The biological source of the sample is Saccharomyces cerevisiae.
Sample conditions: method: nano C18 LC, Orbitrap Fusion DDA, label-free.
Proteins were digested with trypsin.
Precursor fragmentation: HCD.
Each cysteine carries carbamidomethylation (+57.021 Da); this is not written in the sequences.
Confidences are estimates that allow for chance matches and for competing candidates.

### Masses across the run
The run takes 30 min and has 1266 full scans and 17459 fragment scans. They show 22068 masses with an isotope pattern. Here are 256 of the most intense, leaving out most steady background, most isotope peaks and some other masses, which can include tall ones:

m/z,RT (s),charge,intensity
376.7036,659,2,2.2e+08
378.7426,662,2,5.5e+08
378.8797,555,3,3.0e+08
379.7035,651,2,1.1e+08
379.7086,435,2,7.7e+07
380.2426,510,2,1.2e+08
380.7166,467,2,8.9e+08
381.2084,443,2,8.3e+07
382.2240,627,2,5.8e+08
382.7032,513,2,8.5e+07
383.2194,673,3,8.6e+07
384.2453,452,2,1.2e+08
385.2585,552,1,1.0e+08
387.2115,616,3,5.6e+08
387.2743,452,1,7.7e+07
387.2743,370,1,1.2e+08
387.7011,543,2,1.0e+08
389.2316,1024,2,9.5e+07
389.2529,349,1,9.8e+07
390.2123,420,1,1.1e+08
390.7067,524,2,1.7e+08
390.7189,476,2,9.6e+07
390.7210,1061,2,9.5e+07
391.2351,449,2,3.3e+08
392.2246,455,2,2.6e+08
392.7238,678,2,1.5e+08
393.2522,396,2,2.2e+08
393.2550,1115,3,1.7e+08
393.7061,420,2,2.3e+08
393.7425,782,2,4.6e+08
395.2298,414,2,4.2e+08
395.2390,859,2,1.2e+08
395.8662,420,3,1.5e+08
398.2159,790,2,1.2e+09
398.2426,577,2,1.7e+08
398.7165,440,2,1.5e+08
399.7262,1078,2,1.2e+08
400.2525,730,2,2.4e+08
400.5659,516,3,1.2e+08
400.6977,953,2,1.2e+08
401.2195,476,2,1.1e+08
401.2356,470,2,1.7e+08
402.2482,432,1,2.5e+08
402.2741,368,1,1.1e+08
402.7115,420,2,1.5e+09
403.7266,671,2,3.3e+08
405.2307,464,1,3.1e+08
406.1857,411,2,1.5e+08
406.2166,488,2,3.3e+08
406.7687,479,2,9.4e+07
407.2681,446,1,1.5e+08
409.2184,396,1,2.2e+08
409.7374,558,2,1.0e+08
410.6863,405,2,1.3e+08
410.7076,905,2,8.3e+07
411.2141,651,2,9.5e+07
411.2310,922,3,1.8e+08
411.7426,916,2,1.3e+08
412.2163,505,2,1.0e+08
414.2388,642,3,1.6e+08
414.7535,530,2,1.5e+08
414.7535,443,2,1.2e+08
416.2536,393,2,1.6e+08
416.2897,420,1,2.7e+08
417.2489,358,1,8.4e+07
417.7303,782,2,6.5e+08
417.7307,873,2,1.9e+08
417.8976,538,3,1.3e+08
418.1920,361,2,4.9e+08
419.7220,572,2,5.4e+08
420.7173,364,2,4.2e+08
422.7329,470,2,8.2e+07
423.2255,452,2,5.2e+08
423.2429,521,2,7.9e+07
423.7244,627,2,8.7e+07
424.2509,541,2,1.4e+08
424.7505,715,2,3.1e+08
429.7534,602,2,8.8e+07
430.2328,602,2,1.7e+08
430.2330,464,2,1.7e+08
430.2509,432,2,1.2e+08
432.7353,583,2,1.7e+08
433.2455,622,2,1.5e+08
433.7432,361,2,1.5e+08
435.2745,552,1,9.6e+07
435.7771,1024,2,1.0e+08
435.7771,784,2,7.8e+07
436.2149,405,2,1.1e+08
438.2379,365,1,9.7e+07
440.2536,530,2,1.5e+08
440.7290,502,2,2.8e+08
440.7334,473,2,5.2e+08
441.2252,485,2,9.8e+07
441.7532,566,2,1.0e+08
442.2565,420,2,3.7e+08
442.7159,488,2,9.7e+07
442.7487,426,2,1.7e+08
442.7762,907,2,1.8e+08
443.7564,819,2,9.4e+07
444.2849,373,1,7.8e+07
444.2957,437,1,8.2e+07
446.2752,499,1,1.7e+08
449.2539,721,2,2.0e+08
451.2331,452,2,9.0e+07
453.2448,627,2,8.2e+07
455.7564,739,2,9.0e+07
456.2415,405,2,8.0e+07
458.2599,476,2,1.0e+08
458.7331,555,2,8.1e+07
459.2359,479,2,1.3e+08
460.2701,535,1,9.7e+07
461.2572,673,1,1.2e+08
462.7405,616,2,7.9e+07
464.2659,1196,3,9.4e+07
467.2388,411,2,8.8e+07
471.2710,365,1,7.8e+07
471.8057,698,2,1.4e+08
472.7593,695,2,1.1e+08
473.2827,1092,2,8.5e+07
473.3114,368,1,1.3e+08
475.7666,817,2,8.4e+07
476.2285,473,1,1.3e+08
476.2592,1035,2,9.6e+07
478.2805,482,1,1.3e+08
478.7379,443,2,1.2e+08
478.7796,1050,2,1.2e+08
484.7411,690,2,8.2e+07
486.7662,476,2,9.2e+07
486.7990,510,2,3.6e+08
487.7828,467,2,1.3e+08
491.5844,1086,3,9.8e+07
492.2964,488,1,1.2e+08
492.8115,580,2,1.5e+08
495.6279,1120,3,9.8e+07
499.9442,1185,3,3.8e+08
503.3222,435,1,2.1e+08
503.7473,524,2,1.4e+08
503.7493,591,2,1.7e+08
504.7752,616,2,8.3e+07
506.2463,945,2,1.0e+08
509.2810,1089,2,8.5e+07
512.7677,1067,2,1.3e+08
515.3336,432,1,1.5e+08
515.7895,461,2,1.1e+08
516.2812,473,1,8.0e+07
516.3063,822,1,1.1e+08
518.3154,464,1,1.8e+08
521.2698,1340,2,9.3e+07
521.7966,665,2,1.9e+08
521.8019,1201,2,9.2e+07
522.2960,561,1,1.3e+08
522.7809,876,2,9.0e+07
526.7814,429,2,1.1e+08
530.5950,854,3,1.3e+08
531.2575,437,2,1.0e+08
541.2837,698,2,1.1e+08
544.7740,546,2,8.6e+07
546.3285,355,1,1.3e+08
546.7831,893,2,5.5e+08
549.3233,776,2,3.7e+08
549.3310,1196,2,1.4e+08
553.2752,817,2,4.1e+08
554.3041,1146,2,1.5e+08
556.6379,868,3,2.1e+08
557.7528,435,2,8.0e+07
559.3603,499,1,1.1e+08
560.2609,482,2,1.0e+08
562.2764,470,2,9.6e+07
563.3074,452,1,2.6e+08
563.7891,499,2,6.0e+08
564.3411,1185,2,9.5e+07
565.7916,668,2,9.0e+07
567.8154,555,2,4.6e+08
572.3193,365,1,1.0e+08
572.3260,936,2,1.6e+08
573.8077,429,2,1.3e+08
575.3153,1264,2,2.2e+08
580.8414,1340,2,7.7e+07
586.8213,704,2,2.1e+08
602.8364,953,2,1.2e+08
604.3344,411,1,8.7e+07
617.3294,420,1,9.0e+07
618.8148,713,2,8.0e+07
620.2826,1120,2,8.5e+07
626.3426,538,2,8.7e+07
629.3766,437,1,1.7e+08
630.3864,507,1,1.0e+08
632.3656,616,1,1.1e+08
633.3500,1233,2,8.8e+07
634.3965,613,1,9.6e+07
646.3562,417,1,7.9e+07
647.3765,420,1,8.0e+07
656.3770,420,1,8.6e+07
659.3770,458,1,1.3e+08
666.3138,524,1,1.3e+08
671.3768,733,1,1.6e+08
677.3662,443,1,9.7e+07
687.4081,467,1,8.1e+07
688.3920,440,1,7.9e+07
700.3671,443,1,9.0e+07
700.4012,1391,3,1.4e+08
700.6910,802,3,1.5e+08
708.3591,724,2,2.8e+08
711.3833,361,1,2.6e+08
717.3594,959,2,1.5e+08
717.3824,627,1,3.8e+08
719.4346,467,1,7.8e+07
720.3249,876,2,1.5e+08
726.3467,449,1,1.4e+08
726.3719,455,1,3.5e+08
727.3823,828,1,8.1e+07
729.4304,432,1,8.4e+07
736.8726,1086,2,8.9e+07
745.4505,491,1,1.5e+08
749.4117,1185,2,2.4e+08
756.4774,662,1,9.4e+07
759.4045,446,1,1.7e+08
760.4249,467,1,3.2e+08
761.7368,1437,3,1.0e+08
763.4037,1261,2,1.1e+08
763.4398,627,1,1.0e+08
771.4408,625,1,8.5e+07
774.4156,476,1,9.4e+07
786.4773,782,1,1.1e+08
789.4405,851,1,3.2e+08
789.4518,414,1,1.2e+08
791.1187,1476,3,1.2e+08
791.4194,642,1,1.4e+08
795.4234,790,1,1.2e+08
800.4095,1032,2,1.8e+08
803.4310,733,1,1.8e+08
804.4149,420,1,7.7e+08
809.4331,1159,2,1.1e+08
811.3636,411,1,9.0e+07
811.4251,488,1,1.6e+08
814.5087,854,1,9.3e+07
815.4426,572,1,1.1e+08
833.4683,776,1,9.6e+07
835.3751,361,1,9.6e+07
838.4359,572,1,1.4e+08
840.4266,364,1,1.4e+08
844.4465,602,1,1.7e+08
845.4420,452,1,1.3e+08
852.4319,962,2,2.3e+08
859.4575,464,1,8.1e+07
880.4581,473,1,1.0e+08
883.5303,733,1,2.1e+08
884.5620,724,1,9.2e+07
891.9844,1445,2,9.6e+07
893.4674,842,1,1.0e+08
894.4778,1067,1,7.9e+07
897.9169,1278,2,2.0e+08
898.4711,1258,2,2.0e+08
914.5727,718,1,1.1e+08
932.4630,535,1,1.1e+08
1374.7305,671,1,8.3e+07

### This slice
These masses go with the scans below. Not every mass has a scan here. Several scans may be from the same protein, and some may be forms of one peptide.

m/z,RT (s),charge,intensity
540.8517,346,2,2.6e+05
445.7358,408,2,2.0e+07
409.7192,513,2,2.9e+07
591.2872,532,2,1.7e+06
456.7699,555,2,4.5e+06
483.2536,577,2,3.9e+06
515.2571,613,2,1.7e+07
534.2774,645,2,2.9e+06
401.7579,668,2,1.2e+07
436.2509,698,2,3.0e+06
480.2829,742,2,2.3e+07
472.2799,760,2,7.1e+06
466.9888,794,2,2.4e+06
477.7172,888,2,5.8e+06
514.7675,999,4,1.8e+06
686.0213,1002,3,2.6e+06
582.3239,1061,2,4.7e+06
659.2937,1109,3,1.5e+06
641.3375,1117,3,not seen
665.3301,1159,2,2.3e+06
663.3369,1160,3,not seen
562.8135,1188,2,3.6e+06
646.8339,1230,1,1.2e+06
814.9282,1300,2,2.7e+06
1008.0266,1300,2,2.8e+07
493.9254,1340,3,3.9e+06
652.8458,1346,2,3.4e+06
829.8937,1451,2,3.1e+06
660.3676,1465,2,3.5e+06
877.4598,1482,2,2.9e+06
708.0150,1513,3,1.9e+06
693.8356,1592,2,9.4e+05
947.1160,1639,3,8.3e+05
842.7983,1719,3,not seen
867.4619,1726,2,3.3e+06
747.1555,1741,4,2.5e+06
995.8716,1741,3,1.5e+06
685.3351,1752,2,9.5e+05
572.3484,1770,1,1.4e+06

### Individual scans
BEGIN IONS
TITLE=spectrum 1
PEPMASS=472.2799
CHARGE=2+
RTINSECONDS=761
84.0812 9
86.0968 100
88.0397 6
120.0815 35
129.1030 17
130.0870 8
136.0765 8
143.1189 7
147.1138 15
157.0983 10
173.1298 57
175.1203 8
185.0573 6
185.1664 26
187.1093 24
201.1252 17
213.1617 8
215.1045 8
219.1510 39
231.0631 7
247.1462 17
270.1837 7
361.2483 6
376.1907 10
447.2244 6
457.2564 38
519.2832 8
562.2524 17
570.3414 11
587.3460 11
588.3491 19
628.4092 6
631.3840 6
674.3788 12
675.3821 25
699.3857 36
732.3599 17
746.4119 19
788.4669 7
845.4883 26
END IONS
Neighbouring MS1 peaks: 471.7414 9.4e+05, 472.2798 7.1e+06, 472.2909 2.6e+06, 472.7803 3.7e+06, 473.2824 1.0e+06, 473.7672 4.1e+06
Peptide call: VGISPETIK
Assignment confidence: firm, 99%
Annotated peaks:
* 84.0812 = imm(K-NH3)
* 86.0968 = imm(L/I)
* 129.1030 = a2
* 130.0870 = y1-NH3
* 147.1138 = y1
* 157.0983 = b2
* 270.1837 = b3
* 361.2483 = y3
* 587.3460 = y5
* 674.3788 = y6

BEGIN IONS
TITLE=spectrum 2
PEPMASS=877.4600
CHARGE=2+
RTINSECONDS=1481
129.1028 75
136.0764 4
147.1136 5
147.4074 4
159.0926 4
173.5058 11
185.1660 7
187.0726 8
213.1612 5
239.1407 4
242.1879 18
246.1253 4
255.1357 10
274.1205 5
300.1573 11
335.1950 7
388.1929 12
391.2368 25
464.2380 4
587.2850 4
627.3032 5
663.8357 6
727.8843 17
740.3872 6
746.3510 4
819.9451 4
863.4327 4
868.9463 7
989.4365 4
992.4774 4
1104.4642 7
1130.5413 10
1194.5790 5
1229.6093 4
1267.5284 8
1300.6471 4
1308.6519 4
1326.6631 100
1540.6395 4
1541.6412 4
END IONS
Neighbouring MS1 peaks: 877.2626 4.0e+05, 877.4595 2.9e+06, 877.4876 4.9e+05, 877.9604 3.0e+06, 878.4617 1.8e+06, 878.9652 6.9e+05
Peptide call: unassigned

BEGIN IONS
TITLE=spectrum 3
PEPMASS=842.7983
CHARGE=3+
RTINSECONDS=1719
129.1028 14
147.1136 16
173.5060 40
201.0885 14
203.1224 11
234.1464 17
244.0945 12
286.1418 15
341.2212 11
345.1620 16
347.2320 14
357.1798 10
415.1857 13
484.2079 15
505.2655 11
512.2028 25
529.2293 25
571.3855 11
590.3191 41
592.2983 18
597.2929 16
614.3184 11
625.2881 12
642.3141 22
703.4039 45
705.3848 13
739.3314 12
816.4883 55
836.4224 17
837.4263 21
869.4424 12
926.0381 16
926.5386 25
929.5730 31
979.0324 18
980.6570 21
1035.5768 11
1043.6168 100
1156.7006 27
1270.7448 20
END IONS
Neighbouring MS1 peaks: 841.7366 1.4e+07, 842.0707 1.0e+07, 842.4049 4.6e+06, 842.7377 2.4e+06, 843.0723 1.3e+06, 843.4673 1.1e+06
Peptide call: VMNLLSDAAQSETWPAIKPLLTK
Assignment confidence: tentative, 55%
Next best: another sequence or form (tentative, 45%)
Annotated peaks:
* 129.1028 = y1-H2O
* 147.1136 = y1
* 203.1224 = a2
* 345.1620 = b3
* 571.3855 = y5
* 980.6570 = y9

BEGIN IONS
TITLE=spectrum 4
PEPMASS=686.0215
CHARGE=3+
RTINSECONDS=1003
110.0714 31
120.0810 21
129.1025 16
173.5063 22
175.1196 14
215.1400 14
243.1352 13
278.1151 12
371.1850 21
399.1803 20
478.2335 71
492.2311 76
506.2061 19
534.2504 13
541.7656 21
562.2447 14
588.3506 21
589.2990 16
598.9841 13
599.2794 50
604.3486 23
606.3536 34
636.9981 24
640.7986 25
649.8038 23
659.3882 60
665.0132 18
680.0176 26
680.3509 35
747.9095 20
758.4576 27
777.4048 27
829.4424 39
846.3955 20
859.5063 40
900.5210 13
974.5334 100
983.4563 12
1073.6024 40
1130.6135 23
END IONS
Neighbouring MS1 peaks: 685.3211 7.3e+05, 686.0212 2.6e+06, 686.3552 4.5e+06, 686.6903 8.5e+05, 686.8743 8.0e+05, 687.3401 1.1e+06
Peptide call: FGGHYVQGHVDTVANIVSR
Assignment confidence: firm, 99%
Annotated peaks:
* 110.0714 = imm(H)
* 120.0810 = imm(F)
* 175.1196 = y1
* 371.1850 = a4
* 399.1803 = b4
* 492.2311 = b9++
* 534.2504 = a5
* 541.7656 = b10++
* 562.2447 = b5
* 588.3506 = y5
* 598.9841 = y16+++
* 599.2794 = b11++
* 636.9981 = y18+++
* 640.7986 = b12-H2O++
* 649.8038 = b12++
* 659.3882 = y6
* 680.0176 = precursor-H2O+++
* 680.3509 = precursor-NH3+++
* 747.9095 = y14++
* 758.4576 = y7
* 829.4424 = y15++
* 846.3955 = b8
* 859.5063 = y8
* 974.5334 = y9
* 983.4563 = b9
* 1073.6024 = y10

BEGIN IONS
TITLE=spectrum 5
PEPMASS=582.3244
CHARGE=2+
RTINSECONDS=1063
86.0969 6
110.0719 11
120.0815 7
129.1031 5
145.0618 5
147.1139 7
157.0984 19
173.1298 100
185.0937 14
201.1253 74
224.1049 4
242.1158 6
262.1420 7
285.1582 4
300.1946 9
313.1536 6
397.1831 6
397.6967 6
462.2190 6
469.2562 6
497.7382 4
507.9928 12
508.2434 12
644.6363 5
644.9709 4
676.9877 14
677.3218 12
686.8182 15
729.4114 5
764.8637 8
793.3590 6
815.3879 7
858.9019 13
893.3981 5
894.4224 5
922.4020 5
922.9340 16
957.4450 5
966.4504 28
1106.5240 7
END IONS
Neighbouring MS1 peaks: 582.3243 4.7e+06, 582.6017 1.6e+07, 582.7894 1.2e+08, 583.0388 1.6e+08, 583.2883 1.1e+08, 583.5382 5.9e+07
Peptide call: unidentified

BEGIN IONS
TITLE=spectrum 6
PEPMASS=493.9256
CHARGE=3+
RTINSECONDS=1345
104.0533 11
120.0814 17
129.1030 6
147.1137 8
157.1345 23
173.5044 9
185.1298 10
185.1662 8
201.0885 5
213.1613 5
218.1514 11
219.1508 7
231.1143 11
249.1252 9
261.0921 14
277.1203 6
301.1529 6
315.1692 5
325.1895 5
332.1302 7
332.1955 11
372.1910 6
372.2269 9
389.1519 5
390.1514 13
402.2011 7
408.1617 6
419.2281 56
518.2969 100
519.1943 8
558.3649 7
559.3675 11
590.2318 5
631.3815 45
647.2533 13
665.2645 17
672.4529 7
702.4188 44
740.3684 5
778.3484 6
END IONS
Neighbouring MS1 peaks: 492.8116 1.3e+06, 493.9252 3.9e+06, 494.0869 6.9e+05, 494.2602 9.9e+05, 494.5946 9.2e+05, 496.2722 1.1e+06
Peptide call: EFMEAGIAIVSNAK
Assignment confidence: firm, 99%
Annotated peaks:
* 104.0533 = imm(M)
* 120.0814 = imm(F)
* 129.1030 = y1-H2O
* 147.1137 = y1
* 157.1345 = IA-CO internal
* 185.1298 = IA internal
* 185.1662 = IV-CO internal
* 201.0885 = EA internal
* 213.1613 = IV internal
* 218.1514 = y2
* 249.1252 = a2
* 261.0921 = ME internal
* 277.1203 = b2
* 301.1529 = VSN internal
* 315.1692 = y3-NH3
* 332.1302 = MEA internal
* 332.1955 = y3
* 372.1910 = VSNA internal
* 389.1519 = MEAG internal
* 390.1514 = b3-H2O
* 402.2011 = y4-NH3
* 408.1617 = b3
* 419.2281 = y4
* 518.2969 = y5
* 519.1943 = b4-H2O
* 590.2318 = b5-H2O
* 631.3815 = y6
* 647.2533 = b6-H2O
* 665.2645 = b6
* 702.4188 = y7
* 778.3484 = b7

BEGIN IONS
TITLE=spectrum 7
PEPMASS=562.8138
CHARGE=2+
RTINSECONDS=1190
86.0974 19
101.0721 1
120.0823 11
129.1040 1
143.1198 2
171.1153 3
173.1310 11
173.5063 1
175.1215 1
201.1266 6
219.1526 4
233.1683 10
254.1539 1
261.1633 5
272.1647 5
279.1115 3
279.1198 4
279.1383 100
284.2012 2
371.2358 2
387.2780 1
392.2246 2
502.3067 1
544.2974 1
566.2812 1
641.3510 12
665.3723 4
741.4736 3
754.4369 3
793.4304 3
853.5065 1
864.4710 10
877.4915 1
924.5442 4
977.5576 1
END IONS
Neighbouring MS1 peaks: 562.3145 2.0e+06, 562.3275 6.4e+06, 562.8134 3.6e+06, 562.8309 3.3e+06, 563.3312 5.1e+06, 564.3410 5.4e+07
Peptide call: FLAQYDVLR
Assignment confidence: firm, 98%
Annotated peaks:
* 86.0974 = imm(L/I)
* 101.0721 = imm(Q)
* 120.0823 = imm(F)
* 175.1215 = y1
* 233.1683 = a2
* 261.1633 = b2
* 387.2780 = y3
* 502.3067 = y4
* 665.3723 = y5
* 793.4304 = y6
* 864.4710 = y7
* 977.5576 = y8

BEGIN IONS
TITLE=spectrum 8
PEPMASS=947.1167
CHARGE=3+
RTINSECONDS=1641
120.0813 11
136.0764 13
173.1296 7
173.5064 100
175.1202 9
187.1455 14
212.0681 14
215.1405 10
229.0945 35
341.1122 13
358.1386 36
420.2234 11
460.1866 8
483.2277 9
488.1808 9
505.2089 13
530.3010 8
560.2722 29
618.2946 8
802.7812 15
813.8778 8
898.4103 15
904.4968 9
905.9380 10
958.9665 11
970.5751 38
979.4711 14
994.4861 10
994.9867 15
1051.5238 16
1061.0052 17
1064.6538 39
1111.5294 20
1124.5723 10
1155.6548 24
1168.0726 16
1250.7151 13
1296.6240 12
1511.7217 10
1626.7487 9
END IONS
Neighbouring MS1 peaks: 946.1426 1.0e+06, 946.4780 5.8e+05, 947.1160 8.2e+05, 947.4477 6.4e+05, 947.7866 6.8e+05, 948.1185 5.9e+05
Peptide call: NNEFLTYFAIDSQGDLLSNHPDNSK
Assignment confidence: firm, 99%
Annotated peaks:
* 120.0813 = imm(F)
* 136.0764 = imm(Y)
* 187.1455 = LT-CO internal
* 212.0681 = b2-NH3
* 215.1405 = LT internal
* 229.0945 = b2
* 341.1122 = b3-NH3
* 358.1386 = b3
* 483.2277 = TYFA internal
* 488.1808 = b4-NH3
* 505.2089 = b4
* 560.2722 = y5
* 618.2946 = b5
* 813.8778 = y15++
* 898.4103 = y8
* 905.9380 = y17++
* 979.4711 = y18++
* 1061.0052 = y19++
* 1111.5294 = y20++
* 1124.5723 = y10
* 1168.0726 = y21++
* 1296.6240 = y12
* 1511.7217 = y14
* 1626.7487 = y15

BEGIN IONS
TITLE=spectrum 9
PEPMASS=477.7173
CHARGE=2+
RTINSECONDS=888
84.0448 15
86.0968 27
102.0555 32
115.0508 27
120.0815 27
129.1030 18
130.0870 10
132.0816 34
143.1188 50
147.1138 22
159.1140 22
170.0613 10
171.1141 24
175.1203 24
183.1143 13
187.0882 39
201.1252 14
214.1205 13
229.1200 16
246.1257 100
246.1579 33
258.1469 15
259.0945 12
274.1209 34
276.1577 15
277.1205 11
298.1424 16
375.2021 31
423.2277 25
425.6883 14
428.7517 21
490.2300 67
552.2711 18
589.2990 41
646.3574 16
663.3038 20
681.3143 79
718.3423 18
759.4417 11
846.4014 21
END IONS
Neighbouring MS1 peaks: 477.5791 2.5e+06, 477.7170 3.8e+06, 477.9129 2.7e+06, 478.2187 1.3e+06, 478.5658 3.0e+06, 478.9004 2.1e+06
Peptide call: SWEEFEK
Assignment confidence: firm, 99%
Annotated peaks:
* 84.0448 = imm(E-H2O)
* 102.0555 = imm(E)
* 120.0815 = imm(F)
* 129.1030 = y1-H2O
* 130.0870 = y1-NH3
* 147.1138 = y1
* 246.1257 = a2
* 258.1469 = y2-H2O
* 274.1209 = b2
* 276.1577 = y2
* 423.2277 = y3
* 425.6883 = y6-NH3++
* 552.2711 = y4
* 663.3038 = y5-H2O
* 681.3143 = y5

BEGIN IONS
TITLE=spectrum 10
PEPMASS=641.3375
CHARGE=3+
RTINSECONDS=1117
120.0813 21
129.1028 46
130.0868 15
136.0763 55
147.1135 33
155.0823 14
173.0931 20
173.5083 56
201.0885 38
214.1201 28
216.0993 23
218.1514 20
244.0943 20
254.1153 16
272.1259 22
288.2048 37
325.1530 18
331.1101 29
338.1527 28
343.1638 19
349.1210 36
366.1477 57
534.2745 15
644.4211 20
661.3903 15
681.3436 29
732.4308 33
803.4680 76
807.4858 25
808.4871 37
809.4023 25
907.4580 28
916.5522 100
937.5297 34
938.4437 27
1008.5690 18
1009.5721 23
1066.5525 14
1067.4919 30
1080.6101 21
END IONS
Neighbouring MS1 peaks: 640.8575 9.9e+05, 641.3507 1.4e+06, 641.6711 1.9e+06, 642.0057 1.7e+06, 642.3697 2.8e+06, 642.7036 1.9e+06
Peptide call: MTSHLFGLKPNDTVSFK
Assignment confidence: tentative, 60%
Next best: another sequence or form (tentative, 40%)
Annotated peaks:
* 120.0813 = imm(F)
* 129.1028 = y1-H2O
* 130.0868 = y1-NH3
* 147.1135 = y1
* 907.4580 = y8

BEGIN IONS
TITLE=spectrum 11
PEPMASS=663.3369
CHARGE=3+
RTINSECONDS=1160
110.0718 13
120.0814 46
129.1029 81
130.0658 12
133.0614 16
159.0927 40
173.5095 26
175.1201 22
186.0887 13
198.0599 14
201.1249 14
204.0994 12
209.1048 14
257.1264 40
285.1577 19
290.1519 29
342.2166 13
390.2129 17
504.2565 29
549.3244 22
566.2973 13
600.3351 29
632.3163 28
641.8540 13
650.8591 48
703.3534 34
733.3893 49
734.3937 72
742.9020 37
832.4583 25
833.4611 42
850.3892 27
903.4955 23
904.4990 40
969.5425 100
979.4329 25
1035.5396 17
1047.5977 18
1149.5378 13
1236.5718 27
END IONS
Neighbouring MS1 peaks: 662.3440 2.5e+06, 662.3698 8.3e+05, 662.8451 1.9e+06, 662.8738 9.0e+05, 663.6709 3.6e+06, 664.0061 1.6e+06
Peptide call: HATRPPLPTLDTPSWNAN
Assignment confidence: fair, 80%
Next best: another sequence or form (speculative, 20%)
Annotated peaks:
* 110.0718 = imm(H)
* 133.0614 = y1
* 159.0927 = imm(W)
* 186.0887 = y2-H2O
* 204.0994 = y2
* 209.1048 = b2
* 600.3351 = b11++
* 641.8540 = b12-H2O++
* 650.8591 = b12++
* 734.3937 = b14-NH3++
* 742.9020 = b14++

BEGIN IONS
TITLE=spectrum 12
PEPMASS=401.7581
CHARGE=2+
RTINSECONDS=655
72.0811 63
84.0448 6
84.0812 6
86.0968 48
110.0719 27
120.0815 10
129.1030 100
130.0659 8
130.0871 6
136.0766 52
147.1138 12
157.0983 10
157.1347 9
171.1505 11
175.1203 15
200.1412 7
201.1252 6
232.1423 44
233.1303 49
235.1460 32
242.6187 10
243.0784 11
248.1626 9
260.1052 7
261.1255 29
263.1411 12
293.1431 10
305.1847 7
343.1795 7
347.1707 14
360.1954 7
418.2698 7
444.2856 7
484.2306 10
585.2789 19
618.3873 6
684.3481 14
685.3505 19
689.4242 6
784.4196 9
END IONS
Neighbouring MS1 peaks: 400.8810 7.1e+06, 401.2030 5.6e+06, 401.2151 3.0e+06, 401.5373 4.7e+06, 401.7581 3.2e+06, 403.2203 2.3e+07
Peptide call: IATVLGTK
Assignment confidence: firm, 99%
Annotated peaks:
* 72.0811 = imm(V)
* 84.0812 = imm(K-NH3)
* 86.0968 = imm(L/I)
* 129.1030 = y1-H2O
* 130.0871 = y1-NH3
* 147.1138 = y1
* 157.1347 = a2
* 201.1252 = y4-NH3++
* 248.1626 = y2
* 305.1847 = y3
* 418.2698 = y4
* 618.3873 = y6
* 689.4242 = y7

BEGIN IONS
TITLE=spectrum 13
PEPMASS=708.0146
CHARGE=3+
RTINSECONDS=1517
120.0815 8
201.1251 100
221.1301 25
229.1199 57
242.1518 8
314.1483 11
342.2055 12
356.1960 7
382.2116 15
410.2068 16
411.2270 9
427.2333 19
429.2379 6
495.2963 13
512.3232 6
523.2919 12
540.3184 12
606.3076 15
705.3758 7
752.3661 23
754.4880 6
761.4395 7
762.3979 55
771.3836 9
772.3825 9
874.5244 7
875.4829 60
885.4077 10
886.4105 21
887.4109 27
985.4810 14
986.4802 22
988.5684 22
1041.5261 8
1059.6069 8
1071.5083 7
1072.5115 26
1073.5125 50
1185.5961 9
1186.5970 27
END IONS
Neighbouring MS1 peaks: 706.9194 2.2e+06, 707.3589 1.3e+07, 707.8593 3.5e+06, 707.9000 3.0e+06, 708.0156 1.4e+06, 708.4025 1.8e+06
Peptide call: TFQLEPSMFGLEEHELSK
Assignment confidence: tentative, 60%
Next best: another sequence or form (tentative, 40%)
Annotated peaks:
* 120.0815 = imm(F)
* 221.1301 = a2
* 752.3661 = y13++
* 1041.5261 = y9

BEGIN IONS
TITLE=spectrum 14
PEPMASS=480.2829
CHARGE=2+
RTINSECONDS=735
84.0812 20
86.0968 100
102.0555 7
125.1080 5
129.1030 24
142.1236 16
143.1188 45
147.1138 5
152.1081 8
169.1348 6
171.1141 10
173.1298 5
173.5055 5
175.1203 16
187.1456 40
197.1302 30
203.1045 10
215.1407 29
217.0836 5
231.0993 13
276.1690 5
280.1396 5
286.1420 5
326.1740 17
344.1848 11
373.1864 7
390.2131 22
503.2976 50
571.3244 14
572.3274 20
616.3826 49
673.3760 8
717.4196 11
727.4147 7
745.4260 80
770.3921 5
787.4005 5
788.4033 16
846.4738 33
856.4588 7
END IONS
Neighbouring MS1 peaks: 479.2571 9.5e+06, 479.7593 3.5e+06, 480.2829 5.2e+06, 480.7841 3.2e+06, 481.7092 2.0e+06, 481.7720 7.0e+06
Peptide call: LTEIINTR
Assignment confidence: firm, 99%
Annotated peaks:
* 86.0968 = imm(L/I)
* 102.0555 = imm(E)
* 175.1203 = y1
* 187.1456 = a2
* 197.1302 = b2-H2O
* 203.1045 = TE-CO internal
* 215.1407 = b2
* 231.0993 = TE internal
* 276.1690 = y2
* 326.1740 = b3-H2O
* 344.1848 = b3
* 373.1864 = y3-NH3
* 390.2131 = y3
* 503.2976 = y4
* 616.3826 = y5
* 727.4147 = y6-H2O
* 745.4260 = y6
* 846.4738 = y7

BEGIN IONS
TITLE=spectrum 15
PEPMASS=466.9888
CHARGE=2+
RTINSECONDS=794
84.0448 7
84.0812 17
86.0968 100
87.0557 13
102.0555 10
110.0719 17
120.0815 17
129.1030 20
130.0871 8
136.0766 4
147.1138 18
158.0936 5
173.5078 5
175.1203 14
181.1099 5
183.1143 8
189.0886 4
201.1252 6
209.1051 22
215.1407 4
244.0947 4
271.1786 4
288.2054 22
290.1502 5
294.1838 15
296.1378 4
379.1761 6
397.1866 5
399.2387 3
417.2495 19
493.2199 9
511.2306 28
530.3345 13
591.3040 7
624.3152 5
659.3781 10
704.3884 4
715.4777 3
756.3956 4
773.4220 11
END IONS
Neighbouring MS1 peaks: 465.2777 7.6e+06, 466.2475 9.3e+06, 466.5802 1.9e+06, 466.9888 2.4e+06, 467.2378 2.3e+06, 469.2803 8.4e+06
Peptide call: unassigned

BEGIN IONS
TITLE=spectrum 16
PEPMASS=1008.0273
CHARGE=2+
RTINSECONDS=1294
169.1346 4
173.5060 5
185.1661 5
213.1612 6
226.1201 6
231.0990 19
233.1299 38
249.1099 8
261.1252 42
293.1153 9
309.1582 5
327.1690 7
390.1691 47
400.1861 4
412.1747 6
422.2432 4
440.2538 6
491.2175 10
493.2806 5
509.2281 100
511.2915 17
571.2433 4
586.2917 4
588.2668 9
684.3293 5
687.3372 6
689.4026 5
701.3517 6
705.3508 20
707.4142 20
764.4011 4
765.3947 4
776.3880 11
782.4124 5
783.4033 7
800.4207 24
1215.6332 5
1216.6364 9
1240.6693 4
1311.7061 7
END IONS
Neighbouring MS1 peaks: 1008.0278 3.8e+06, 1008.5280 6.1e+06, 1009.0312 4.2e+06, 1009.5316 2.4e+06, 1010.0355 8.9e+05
Peptide call: IVSTEGNVPQTLAPVPYET
Assignment confidence: good, 90%
Annotated peaks:
* 185.1661 = a2
* 213.1612 = b2
* 226.1201 = PQ internal
* 231.0990 = y2-H2O
* 233.1299 = PY-CO internal
* 249.1099 = y2
* 261.1252 = PY internal
* 293.1153 = YE internal
* 309.1582 = PQT-H2O internal
* 327.1690 = PQT internal
* 390.1691 = PYE internal
* 400.1861 = EGNV internal
* 412.1747 = y3
* 440.2538 = PQTL internal
* 491.2175 = y4-H2O
* 509.2281 = y4
* 511.2915 = PQTLA internal
* 586.2917 = PVPYE internal
* 684.3293 = b7-NH3
* 687.3372 = y6-H2O
* 701.3517 = b7
* 705.3508 = y6
* 776.3880 = y7
* 782.4124 = b8-H2O
* 800.4207 = b8
* 1215.6332 = y11

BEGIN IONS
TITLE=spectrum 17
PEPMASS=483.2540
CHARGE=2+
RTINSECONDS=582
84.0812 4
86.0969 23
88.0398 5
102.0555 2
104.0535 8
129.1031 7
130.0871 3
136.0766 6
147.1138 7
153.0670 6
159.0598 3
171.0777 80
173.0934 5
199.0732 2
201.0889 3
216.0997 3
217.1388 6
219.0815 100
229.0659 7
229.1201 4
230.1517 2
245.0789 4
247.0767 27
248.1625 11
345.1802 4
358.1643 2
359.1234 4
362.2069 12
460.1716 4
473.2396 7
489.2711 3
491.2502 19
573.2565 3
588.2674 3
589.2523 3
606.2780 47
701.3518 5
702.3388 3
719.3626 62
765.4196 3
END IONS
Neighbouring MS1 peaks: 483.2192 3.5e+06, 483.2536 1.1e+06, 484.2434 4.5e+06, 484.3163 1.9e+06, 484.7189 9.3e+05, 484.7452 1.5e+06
Peptide call: AEYIAEAAK
Assignment confidence: good, 90%
Annotated peaks:
* 84.0812 = imm(K-NH3)
* 86.0969 = imm(L/I)
* 102.0555 = imm(E)
* 129.1031 = y1-H2O
* 130.0871 = y1-NH3
* 136.0766 = imm(Y)
* 147.1138 = y1
* 173.0934 = a2
* 201.0889 = b2
* 489.2711 = y5
* 765.4196 = y7

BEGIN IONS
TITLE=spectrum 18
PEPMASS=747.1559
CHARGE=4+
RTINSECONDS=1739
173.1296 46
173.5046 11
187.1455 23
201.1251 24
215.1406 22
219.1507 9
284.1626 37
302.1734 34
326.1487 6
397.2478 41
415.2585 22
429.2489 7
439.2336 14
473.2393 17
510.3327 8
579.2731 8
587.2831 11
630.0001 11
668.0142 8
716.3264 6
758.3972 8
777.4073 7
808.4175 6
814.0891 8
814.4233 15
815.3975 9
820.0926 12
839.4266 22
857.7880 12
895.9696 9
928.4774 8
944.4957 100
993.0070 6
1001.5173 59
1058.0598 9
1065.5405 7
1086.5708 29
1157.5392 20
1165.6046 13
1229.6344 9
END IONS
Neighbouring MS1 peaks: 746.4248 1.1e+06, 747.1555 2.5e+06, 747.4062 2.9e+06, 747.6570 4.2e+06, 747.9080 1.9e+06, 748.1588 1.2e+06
Peptide call: SITLLGAGTGINPLYQLAHHIVENPNDK
Assignment confidence: firm, 99%
Annotated peaks:
* 173.1296 = a2
* 187.1455 = IT-CO internal
* 201.1251 = b2
* 215.1406 = IT internal
* 284.1626 = b3-H2O
* 302.1734 = b3
* 326.1487 = NPN internal
* 397.2478 = b4-H2O
* 415.2585 = b4
* 473.2393 = y4
* 510.3327 = b5-H2O
* 587.2831 = y5
* 630.0001 = y16+++
* 668.0142 = y17+++
* 716.3264 = y6
* 758.3972 = y20+++
* 777.4073 = y21+++
* 815.3975 = y7
* 820.0926 = y23+++
* 839.4266 = y14++
* 857.7880 = y24+++
* 895.9696 = y15++
* 928.4774 = y8
* 944.4957 = y16++
* 993.0070 = y17-NH3++
* 1001.5173 = y17++
* 1058.0598 = y18++
* 1065.5405 = y9
* 1086.5708 = y19++
* 1165.6046 = y21++
* 1229.6344 = y23++

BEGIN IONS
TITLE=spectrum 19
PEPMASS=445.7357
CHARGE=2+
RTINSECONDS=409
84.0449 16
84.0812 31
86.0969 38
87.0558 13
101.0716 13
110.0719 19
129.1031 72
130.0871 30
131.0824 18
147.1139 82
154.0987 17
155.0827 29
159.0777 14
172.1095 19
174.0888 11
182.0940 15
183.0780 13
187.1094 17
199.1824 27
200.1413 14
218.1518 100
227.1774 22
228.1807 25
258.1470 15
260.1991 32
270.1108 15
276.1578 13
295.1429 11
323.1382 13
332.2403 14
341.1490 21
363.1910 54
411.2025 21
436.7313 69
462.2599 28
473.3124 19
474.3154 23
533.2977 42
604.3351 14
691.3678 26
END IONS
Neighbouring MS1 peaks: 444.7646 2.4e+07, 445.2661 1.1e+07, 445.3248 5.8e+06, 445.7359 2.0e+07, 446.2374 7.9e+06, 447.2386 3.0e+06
Peptide call: QASAAVSEK
Assignment confidence: firm, 99%
Annotated peaks:
* 84.0449 = imm(E-H2O)
* 84.0812 = imm(K-NH3)
* 101.0716 = a1
* 129.1031 = y1-H2O
* 130.0871 = y1-NH3
* 131.0824 = AS-CO internal
* 147.1139 = y1
* 159.0777 = AS internal
* 172.1095 = a2
* 182.0940 = b2-H2O
* 183.0780 = b2-NH3
* 187.1094 = VS internal
* 258.1470 = y2-H2O
* 270.1108 = b3-NH3
* 276.1578 = y2
* 341.1490 = b4-NH3
* 363.1910 = y3
* 411.2025 = b5-H2O
* 436.7313 = precursor-H2O++
* 462.2599 = y4
* 533.2977 = y5
* 604.3351 = y6
* 691.3678 = y7

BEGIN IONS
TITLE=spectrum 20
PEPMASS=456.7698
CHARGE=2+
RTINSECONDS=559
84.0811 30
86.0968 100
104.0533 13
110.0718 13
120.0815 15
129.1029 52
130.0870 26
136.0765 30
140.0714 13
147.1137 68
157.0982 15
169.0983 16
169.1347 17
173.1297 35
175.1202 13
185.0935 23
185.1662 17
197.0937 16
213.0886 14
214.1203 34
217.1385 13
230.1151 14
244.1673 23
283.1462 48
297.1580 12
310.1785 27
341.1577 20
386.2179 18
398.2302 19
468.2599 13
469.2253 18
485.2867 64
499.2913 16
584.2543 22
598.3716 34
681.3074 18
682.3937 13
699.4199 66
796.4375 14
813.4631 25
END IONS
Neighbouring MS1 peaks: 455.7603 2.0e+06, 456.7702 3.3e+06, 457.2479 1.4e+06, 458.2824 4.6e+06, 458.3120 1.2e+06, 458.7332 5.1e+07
Peptide call: VNTLVRPN
Assignment confidence: firm, 99%
Annotated peaks:
* 86.0968 = imm(L/I)
* 197.0937 = b2-NH3
* 213.0886 = y2-NH3
* 214.1203 = b2
* 230.1151 = y2
* 297.1580 = b3-H2O
* 386.2179 = y3
* 398.2302 = y7-H2O++
* 468.2599 = y4-NH3
* 485.2867 = y4
* 598.3716 = y5
* 682.3937 = y6-NH3
* 699.4199 = y6
* 796.4375 = y7-NH3
* 813.4631 = y7

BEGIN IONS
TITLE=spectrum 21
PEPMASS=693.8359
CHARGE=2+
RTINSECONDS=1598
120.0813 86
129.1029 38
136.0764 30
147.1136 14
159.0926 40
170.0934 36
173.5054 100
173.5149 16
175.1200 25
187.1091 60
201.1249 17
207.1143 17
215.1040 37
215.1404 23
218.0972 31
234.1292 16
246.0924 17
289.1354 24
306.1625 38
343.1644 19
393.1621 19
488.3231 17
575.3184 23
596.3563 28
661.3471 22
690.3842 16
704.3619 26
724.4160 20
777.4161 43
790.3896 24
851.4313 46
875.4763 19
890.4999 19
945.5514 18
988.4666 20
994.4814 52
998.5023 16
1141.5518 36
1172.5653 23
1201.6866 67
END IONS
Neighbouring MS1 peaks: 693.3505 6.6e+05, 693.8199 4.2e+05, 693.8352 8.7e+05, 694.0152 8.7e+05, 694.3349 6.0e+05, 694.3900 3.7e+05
Peptide call: DVSSFFESAIER
Assignment confidence: firm, 99%
Annotated peaks:
* 120.0813 = imm(F)
* 175.1200 = y1
* 187.1091 = a2
* 215.1040 = b2
* 575.3184 = y5
* 704.3619 = y6
* 851.4313 = y7
* 998.5023 = y8
* 1172.5653 = y10

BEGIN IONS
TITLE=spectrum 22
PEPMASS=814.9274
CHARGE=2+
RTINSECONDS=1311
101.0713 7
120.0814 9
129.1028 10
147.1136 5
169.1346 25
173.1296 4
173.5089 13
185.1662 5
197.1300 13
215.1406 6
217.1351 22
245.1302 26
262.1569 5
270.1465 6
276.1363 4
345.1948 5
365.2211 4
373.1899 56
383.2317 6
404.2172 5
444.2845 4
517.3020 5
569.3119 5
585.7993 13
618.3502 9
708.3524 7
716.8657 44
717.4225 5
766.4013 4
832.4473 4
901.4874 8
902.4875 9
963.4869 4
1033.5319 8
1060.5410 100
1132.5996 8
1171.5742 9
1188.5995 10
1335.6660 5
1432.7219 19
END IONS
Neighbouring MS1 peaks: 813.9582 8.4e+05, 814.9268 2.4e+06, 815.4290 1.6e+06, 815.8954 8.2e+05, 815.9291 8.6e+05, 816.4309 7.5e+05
Peptide call: PVPFQPMDVTLQEK
Assignment confidence: firm, 99%
Annotated peaks:
* 101.0713 = imm(Q)
* 120.0814 = imm(F)
* 129.1028 = y1-H2O
* 147.1136 = y1
* 169.1346 = a2
* 197.1300 = b2
* 215.1406 = TL internal
* 217.1351 = PF-CO internal
* 245.1302 = PF internal
* 276.1363 = FQ internal
* 373.1899 = PFQ internal
* 404.2172 = y3
* 517.3020 = y4
* 569.3119 = b5
* 585.7993 = y10-H2O++
* 618.3502 = y5
* 708.3524 = y12-NH3++
* 716.8657 = y12++
* 717.4225 = y6
* 766.4013 = y13++
* 832.4473 = y7
* 963.4869 = y8
* 1060.5410 = y9
* 1171.5742 = y10-NH3
* 1188.5995 = y10
* 1335.6660 = y11
* 1432.7219 = y12

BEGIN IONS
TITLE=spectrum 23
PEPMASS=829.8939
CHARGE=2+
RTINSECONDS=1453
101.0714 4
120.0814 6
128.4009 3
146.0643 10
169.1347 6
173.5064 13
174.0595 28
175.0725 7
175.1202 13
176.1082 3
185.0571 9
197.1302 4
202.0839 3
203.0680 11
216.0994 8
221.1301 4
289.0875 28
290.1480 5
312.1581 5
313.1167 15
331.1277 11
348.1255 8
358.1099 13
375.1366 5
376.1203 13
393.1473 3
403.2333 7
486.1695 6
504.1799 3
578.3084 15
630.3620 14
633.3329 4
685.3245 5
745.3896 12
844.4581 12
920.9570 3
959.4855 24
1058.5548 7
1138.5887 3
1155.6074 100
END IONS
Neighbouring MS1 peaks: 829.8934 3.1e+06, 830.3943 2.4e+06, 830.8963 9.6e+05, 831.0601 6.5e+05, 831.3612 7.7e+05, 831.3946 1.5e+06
Peptide call: [Acetyl]-MDSQPVDVDNIIDR
Assignment confidence: firm, 99%
Annotated peaks:
* 101.0714 = imm(Q)
* 146.0643 = a1
* 169.1347 = PV-CO internal
* 174.0595 = b1
* 175.0725 = DS-CO internal
* 175.1202 = y1
* 185.0571 = DS-H2O internal
* 197.1302 = PV internal
* 203.0680 = DS internal
* 216.0994 = SQ internal
* 289.0875 = b2
* 290.1480 = y2
* 312.1581 = PVD internal
* 313.1167 = DSQ-H2O internal
* 331.1277 = DSQ internal
* 348.1255 = a3
* 358.1099 = b3-H2O
* 376.1203 = b3
* 403.2333 = y3
* 486.1695 = b4-H2O
* 504.1799 = b4
* 578.3084 = y10++
* 630.3620 = y5
* 633.3329 = y11-H2O++
* 745.3896 = y6
* 844.4581 = y7
* 959.4855 = y8
* 1058.5548 = y9
* 1138.5887 = y10-NH3
* 1155.6074 = y10

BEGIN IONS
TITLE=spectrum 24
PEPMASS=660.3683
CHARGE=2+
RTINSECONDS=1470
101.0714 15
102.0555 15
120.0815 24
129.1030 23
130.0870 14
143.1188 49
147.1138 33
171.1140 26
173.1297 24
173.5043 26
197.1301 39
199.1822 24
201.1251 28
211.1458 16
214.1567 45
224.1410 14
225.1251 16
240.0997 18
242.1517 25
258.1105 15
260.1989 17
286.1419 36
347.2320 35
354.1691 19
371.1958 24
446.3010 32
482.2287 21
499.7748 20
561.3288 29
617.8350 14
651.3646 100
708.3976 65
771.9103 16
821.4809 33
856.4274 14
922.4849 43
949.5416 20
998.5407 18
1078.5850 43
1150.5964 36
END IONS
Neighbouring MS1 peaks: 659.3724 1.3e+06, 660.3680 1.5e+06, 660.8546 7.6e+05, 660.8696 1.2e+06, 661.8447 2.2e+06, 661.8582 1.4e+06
Peptide call: QLEQLFDVSLK
Assignment confidence: firm, 99%
Annotated peaks:
* 101.0714 = a1
* 102.0555 = imm(E)
* 120.0815 = imm(F)
* 129.1030 = y1-H2O
* 130.0870 = y1-NH3
* 147.1138 = y1
* 173.1297 = SL-CO internal
* 201.1251 = SL internal
* 214.1567 = a2
* 224.1410 = b2-H2O
* 225.1251 = b2-NH3
* 240.0997 = EQ-H2O internal
* 242.1517 = b2
* 258.1105 = EQ internal
* 260.1989 = y2
* 347.2320 = y3
* 354.1691 = b3-NH3
* 371.1958 = b3
* 446.3010 = y4
* 482.2287 = b4-NH3
* 561.3288 = y5
* 651.3646 = precursor-H2O++
* 708.3976 = y6
* 821.4809 = y7
* 856.4274 = b7-H2O
* 949.5416 = y8
* 1078.5850 = y9

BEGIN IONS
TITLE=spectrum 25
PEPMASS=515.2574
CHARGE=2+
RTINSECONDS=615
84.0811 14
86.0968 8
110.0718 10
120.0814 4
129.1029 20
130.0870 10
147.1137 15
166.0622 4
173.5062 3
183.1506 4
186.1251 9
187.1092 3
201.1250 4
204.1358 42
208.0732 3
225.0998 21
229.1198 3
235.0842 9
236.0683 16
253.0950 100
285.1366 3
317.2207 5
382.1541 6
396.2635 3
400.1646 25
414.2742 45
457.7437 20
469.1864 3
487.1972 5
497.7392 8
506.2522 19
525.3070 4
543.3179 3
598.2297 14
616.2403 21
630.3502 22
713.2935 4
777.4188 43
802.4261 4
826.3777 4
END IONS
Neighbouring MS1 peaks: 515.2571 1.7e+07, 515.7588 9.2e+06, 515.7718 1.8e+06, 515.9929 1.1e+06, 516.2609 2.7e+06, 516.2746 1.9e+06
Peptide call: DHFSEPLGK
Assignment confidence: firm, 99%
Annotated peaks:
* 84.0811 = imm(K-NH3)
* 86.0968 = imm(L/I)
* 110.0718 = imm(H)
* 120.0814 = imm(F)
* 129.1029 = y1-H2O
* 130.0870 = y1-NH3
* 147.1137 = y1
* 186.1251 = y2-H2O
* 187.1092 = y2-NH3
* 204.1358 = y2
* 225.0998 = a2
* 235.0842 = b2-H2O
* 253.0950 = b2
* 285.1366 = HF internal
* 317.2207 = y3
* 382.1541 = b3-H2O
* 396.2635 = y4-H2O
* 400.1646 = b3
* 414.2742 = y4
* 457.7437 = y8++
* 469.1864 = b4-H2O
* 487.1972 = b4
* 506.2522 = precursor-H2O++
* 525.3070 = y5-H2O
* 543.3179 = y5
* 598.2297 = b5-H2O
* 616.2403 = b5
* 630.3502 = y6
* 713.2935 = b6
* 777.4188 = y7
* 826.3777 = b7

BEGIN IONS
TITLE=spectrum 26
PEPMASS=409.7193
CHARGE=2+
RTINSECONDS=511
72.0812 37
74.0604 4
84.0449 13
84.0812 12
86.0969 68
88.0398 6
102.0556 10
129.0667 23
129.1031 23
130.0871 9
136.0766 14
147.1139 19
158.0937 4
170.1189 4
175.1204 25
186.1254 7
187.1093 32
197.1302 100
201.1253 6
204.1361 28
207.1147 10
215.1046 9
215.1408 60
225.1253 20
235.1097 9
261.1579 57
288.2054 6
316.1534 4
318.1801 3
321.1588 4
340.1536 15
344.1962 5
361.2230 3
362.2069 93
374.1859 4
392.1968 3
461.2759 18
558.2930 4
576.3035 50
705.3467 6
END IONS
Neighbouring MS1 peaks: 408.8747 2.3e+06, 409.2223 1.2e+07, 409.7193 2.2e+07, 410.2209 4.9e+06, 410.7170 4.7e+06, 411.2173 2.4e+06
Peptide call: EIDVTGGK
Assignment confidence: firm, 99%
Annotated peaks:
* 72.0812 = imm(V)
* 74.0604 = imm(T)
* 84.0449 = imm(E-H2O)
* 84.0812 = imm(K-NH3)
* 86.0969 = imm(L/I)
* 88.0398 = imm(D)
* 102.0556 = a1
* 129.1031 = y1-H2O
* 130.0871 = y1-NH3
* 147.1139 = y1
* 186.1254 = y2-H2O
* 187.1093 = y2-NH3
* 201.1253 = VT internal
* 204.1361 = y2
* 215.1046 = DV internal
* 215.1408 = a2
* 225.1253 = b2-H2O
* 261.1579 = y3
* 316.1534 = DVT internal
* 340.1536 = b3-H2O
* 344.1962 = y4-H2O
* 362.2069 = y4
* 461.2759 = y5
* 558.2930 = y6-H2O
* 576.3035 = y6

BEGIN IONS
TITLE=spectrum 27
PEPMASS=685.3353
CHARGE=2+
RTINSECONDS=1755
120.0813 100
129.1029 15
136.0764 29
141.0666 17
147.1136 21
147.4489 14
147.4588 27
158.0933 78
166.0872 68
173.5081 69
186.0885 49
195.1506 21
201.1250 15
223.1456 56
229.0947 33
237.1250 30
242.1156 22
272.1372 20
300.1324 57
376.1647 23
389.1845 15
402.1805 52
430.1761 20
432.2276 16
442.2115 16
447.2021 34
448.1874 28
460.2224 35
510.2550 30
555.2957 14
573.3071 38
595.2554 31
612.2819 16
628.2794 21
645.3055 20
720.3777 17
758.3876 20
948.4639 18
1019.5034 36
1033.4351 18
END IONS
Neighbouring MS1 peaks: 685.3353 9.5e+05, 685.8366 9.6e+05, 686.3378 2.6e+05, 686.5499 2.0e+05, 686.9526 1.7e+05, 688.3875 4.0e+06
Peptide call: NAPGSFALFGGNAF
Assignment confidence: good, 90%
Annotated peaks:
* 120.0813 = imm(F)
* 158.0933 = a2
* 166.0872 = y1
* 186.0885 = b2
* 229.0947 = GGN internal
* 237.1250 = y2
* 242.1156 = PGS internal
* 300.1324 = GGNA internal
* 376.1647 = FGGN internal
* 389.1845 = PGSF internal
* 448.1874 = y5-NH3
* 460.2224 = PGSFA internal
* 573.3071 = PGSFAL internal
* 595.2554 = y6-NH3
* 612.2819 = y6
* 628.2794 = b7-NH3
* 645.3055 = b7
* 758.3876 = b8
* 1019.5034 = b11

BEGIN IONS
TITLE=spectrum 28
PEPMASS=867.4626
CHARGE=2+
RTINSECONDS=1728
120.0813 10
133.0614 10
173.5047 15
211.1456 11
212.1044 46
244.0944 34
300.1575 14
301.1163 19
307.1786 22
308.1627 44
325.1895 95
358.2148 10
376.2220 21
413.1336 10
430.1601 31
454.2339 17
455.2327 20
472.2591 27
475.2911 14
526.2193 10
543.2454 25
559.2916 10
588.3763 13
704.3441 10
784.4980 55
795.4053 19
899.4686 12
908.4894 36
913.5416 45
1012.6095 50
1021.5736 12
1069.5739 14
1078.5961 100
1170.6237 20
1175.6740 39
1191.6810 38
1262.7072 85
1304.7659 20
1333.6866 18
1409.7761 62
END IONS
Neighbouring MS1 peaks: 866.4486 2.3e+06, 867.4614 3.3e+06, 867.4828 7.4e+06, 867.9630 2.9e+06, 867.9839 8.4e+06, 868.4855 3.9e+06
Peptide call: DQGELIGILNNLGYSK
Assignment confidence: firm, 99%
Annotated peaks:
* 244.0944 = b2
* 300.1575 = GEL internal
* 301.1163 = b3
* 413.1336 = b4-NH3
* 430.1601 = b4
* 454.2339 = y4
* 526.2193 = b5-NH3
* 543.2454 = b5
* 795.4053 = y7
* 908.4894 = y8
* 1021.5736 = y9
* 1078.5961 = y10
* 1191.6810 = y11
* 1304.7659 = y12

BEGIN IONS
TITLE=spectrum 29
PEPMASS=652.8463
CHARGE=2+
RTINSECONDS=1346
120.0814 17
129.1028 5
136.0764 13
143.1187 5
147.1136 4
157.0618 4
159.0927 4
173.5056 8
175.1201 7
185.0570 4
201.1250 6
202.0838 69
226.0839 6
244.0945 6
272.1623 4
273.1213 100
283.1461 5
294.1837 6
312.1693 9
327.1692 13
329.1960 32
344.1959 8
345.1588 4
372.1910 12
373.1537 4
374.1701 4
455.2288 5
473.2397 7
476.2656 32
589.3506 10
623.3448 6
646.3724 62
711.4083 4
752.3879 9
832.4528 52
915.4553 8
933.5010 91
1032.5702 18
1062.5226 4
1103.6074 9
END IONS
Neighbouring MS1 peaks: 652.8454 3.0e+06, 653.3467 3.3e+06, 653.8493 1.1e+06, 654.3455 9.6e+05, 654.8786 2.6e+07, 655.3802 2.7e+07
Peptide call: SNAVTWGIFPGR
Assignment confidence: firm, 99%
Annotated peaks:
* 120.0814 = imm(F)
* 159.0927 = imm(W)
* 175.1201 = y1
* 185.0570 = b2-NH3
* 201.1250 = VT internal
* 202.0838 = b2
* 272.1623 = AVT internal
* 273.1213 = b3
* 312.1693 = y3-NH3
* 329.1960 = y3
* 344.1959 = a4
* 345.1588 = TWG internal
* 372.1910 = b4
* 455.2288 = b5-H2O
* 473.2397 = b5
* 476.2656 = y4
* 589.3506 = y5
* 646.3724 = y6
* 832.4528 = y7
* 933.5010 = y8
* 1032.5702 = y9
* 1103.6074 = y10

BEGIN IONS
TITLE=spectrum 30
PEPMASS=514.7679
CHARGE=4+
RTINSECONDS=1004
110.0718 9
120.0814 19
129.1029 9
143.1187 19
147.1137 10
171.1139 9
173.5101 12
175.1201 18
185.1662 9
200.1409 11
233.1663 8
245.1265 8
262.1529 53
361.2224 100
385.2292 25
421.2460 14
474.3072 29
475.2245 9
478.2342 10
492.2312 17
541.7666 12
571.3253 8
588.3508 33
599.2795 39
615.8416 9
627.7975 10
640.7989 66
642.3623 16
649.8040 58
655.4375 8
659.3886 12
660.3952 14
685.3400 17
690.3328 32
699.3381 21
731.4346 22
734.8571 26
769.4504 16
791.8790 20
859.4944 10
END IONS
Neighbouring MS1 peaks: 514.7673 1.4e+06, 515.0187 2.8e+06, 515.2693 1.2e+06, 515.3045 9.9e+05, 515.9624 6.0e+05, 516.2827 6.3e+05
Same neutral mass as scan 4, in a different charge state and at about the same time. Shared peaks include scan 4's b9++, b10++, b11++, b12++, y1, y5 and y6.
Peptide call: FGGHYVQGHVDTVANIVSR
Assignment confidence: firm, 99%
Annotated peaks:
* 110.0718 = imm(H)
* 120.0814 = imm(F)
* 143.1187 = VA-CO internal
* 171.1139 = VA internal
* 175.1201 = y1
* 245.1265 = y2-NH3
* 262.1529 = y2
* 361.2224 = y3
* 474.3072 = y4
* 492.2312 = b9++
* 541.7666 = b10++
* 571.3253 = y5-NH3
* 588.3508 = y5
* 599.2795 = b11++
* 640.7989 = b12-H2O++
* 642.3623 = y6-NH3
* 649.8040 = b12++
* 659.3886 = y6
* 690.3328 = b13-H2O++
* 699.3381 = b13++
* 734.8571 = b14++
* 791.8790 = b15++

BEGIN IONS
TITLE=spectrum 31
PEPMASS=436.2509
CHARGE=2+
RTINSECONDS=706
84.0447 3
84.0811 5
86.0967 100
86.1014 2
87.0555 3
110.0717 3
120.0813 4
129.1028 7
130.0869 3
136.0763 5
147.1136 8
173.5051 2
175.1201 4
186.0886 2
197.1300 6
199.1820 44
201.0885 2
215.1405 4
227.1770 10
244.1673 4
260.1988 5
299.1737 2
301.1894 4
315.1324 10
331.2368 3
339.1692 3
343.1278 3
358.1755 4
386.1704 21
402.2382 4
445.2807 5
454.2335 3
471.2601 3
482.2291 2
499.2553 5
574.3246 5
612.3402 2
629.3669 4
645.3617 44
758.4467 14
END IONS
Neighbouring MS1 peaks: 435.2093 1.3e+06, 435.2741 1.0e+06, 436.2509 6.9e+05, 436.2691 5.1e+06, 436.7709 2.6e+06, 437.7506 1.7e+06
Peptide call: ELNLTGPK
Assignment confidence: firm, 99%
Annotated peaks:
* 84.0447 = imm(E-H2O)
* 84.0811 = imm(K-NH3)
* 86.0967 = imm(L/I)
* 87.0555 = imm(N)
* 129.1028 = y1-H2O
* 130.0869 = y1-NH3
* 147.1136 = y1
* 215.1405 = a2
* 244.1673 = y2
* 301.1894 = y3
* 339.1692 = b3-H2O
* 402.2382 = y4
* 612.3402 = y6-NH3
* 629.3669 = y6
Probably co-isolated: LLAENAIK [z=2] - b2 227.1770, y2 260.1988, y3 331.2368, y4 445.2807, y5 574.3246, y6 645.3617, y7 758.4467

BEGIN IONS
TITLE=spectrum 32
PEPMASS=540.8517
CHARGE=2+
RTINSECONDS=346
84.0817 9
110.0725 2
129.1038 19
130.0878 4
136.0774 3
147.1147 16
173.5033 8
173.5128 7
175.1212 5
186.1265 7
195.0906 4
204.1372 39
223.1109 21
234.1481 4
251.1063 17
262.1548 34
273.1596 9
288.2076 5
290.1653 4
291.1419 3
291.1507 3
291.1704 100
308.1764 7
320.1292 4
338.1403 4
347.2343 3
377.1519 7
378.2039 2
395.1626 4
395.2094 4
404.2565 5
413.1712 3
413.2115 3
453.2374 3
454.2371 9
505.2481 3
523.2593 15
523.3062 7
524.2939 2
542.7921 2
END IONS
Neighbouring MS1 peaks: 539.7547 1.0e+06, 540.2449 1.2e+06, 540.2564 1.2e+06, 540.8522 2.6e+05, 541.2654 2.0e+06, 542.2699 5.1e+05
Peptide call: unassigned

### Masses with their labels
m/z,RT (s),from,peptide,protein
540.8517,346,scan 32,unassigned,-
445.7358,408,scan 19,QASAAVSEK,ZEO1
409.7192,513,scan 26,EIDVTGGK,RPS7B
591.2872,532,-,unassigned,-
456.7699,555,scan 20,VNTLVRPN,RPL25
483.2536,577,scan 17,AEYIAEAAK,TRP4
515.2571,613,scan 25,DHFSEPLGK,GGC1
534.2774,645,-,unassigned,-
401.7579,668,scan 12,IATVLGTK,CKA2
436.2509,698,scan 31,ELNLTGPK,RPN1
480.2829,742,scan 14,LTEIINTR,GPD1
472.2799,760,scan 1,VGISPETIK,RIB5
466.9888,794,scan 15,unassigned,-
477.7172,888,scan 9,SWEEFEK,SES1
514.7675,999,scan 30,FGGHYVQGHVDTVANIVSR,RIB5
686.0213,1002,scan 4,FGGHYVQGHVDTVANIVSR,RIB5
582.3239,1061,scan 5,unassigned,-
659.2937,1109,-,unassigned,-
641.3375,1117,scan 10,MTSHLFGLKPNDTVSFK (uncertain),"MCR1, if the peptide is right"
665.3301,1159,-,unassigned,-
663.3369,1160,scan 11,HATRPPLPTLDTPSWNAN (uncertain),"ILV6, if the peptide is right"
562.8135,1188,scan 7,FLAQYDVLR,ILV5
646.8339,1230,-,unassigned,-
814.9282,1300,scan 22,PVPFQPMDVTLQEK,BDH1
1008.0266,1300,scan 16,IVSTEGNVPQTLAPVPYET,RPL21A (or a close relative)
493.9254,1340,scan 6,EFMEAGIAIVSNAK,HOM2
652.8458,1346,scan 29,SNAVTWGIFPGR,MET13
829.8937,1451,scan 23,[Acetyl]-MDSQPVDVDNIIDR,GLC7
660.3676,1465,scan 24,QLEQLFDVSLK,VMA13
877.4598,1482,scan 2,unassigned,-
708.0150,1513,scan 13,TFQLEPSMFGLEEHELSK (uncertain),"TRP4, if the peptide is right"
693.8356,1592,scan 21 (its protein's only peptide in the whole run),DVSSFFESAIER,ETT1 (rests on one peptide)
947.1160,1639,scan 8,NNEFLTYFAIDSQGDLLSNHPDNSK,MET13
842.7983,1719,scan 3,VMNLLSDAAQSETWPAIKPLLTK (uncertain),"ILV5, if the peptide is right"
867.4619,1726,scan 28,DQGELIGILNNLGYSK,MCR1
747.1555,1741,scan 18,SITLLGAGTGINPLYQLAHHIVENPNDK,MCR1
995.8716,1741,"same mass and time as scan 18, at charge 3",SITLLGAGTGINPLYQLAHHIVENPNDK,MCR1
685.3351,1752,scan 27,NAPGSFALFGGNAF,GGC1
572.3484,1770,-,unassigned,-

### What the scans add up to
- Scans 1, 4 and 30: 2 peptides of Riboflavin synthase (RIB5, P38145). These scans cover residues 67-75 and 100-118 of its 238 residues.
- Scans 8 and 29: 2 peptides of Methylenetetrahydrofolate reductase 2 (MET13, P53128). These scans cover residues 490-526 of its 600 residues.
- Scans 18 and 28: 2 peptides of NADH-cytochrome b5 reductase 2 (MCR1, P36060). These scans cover residues 161-188 and 281-296 of its 302 residues. Scan 10 may belong here too.
- Scans 25 and 27: 2 peptides of Mitochondrial GTP/GDP carrier protein 1 (GGC1, P38988). These scans cover residues 58-66 and 181-194 of its 300 residues.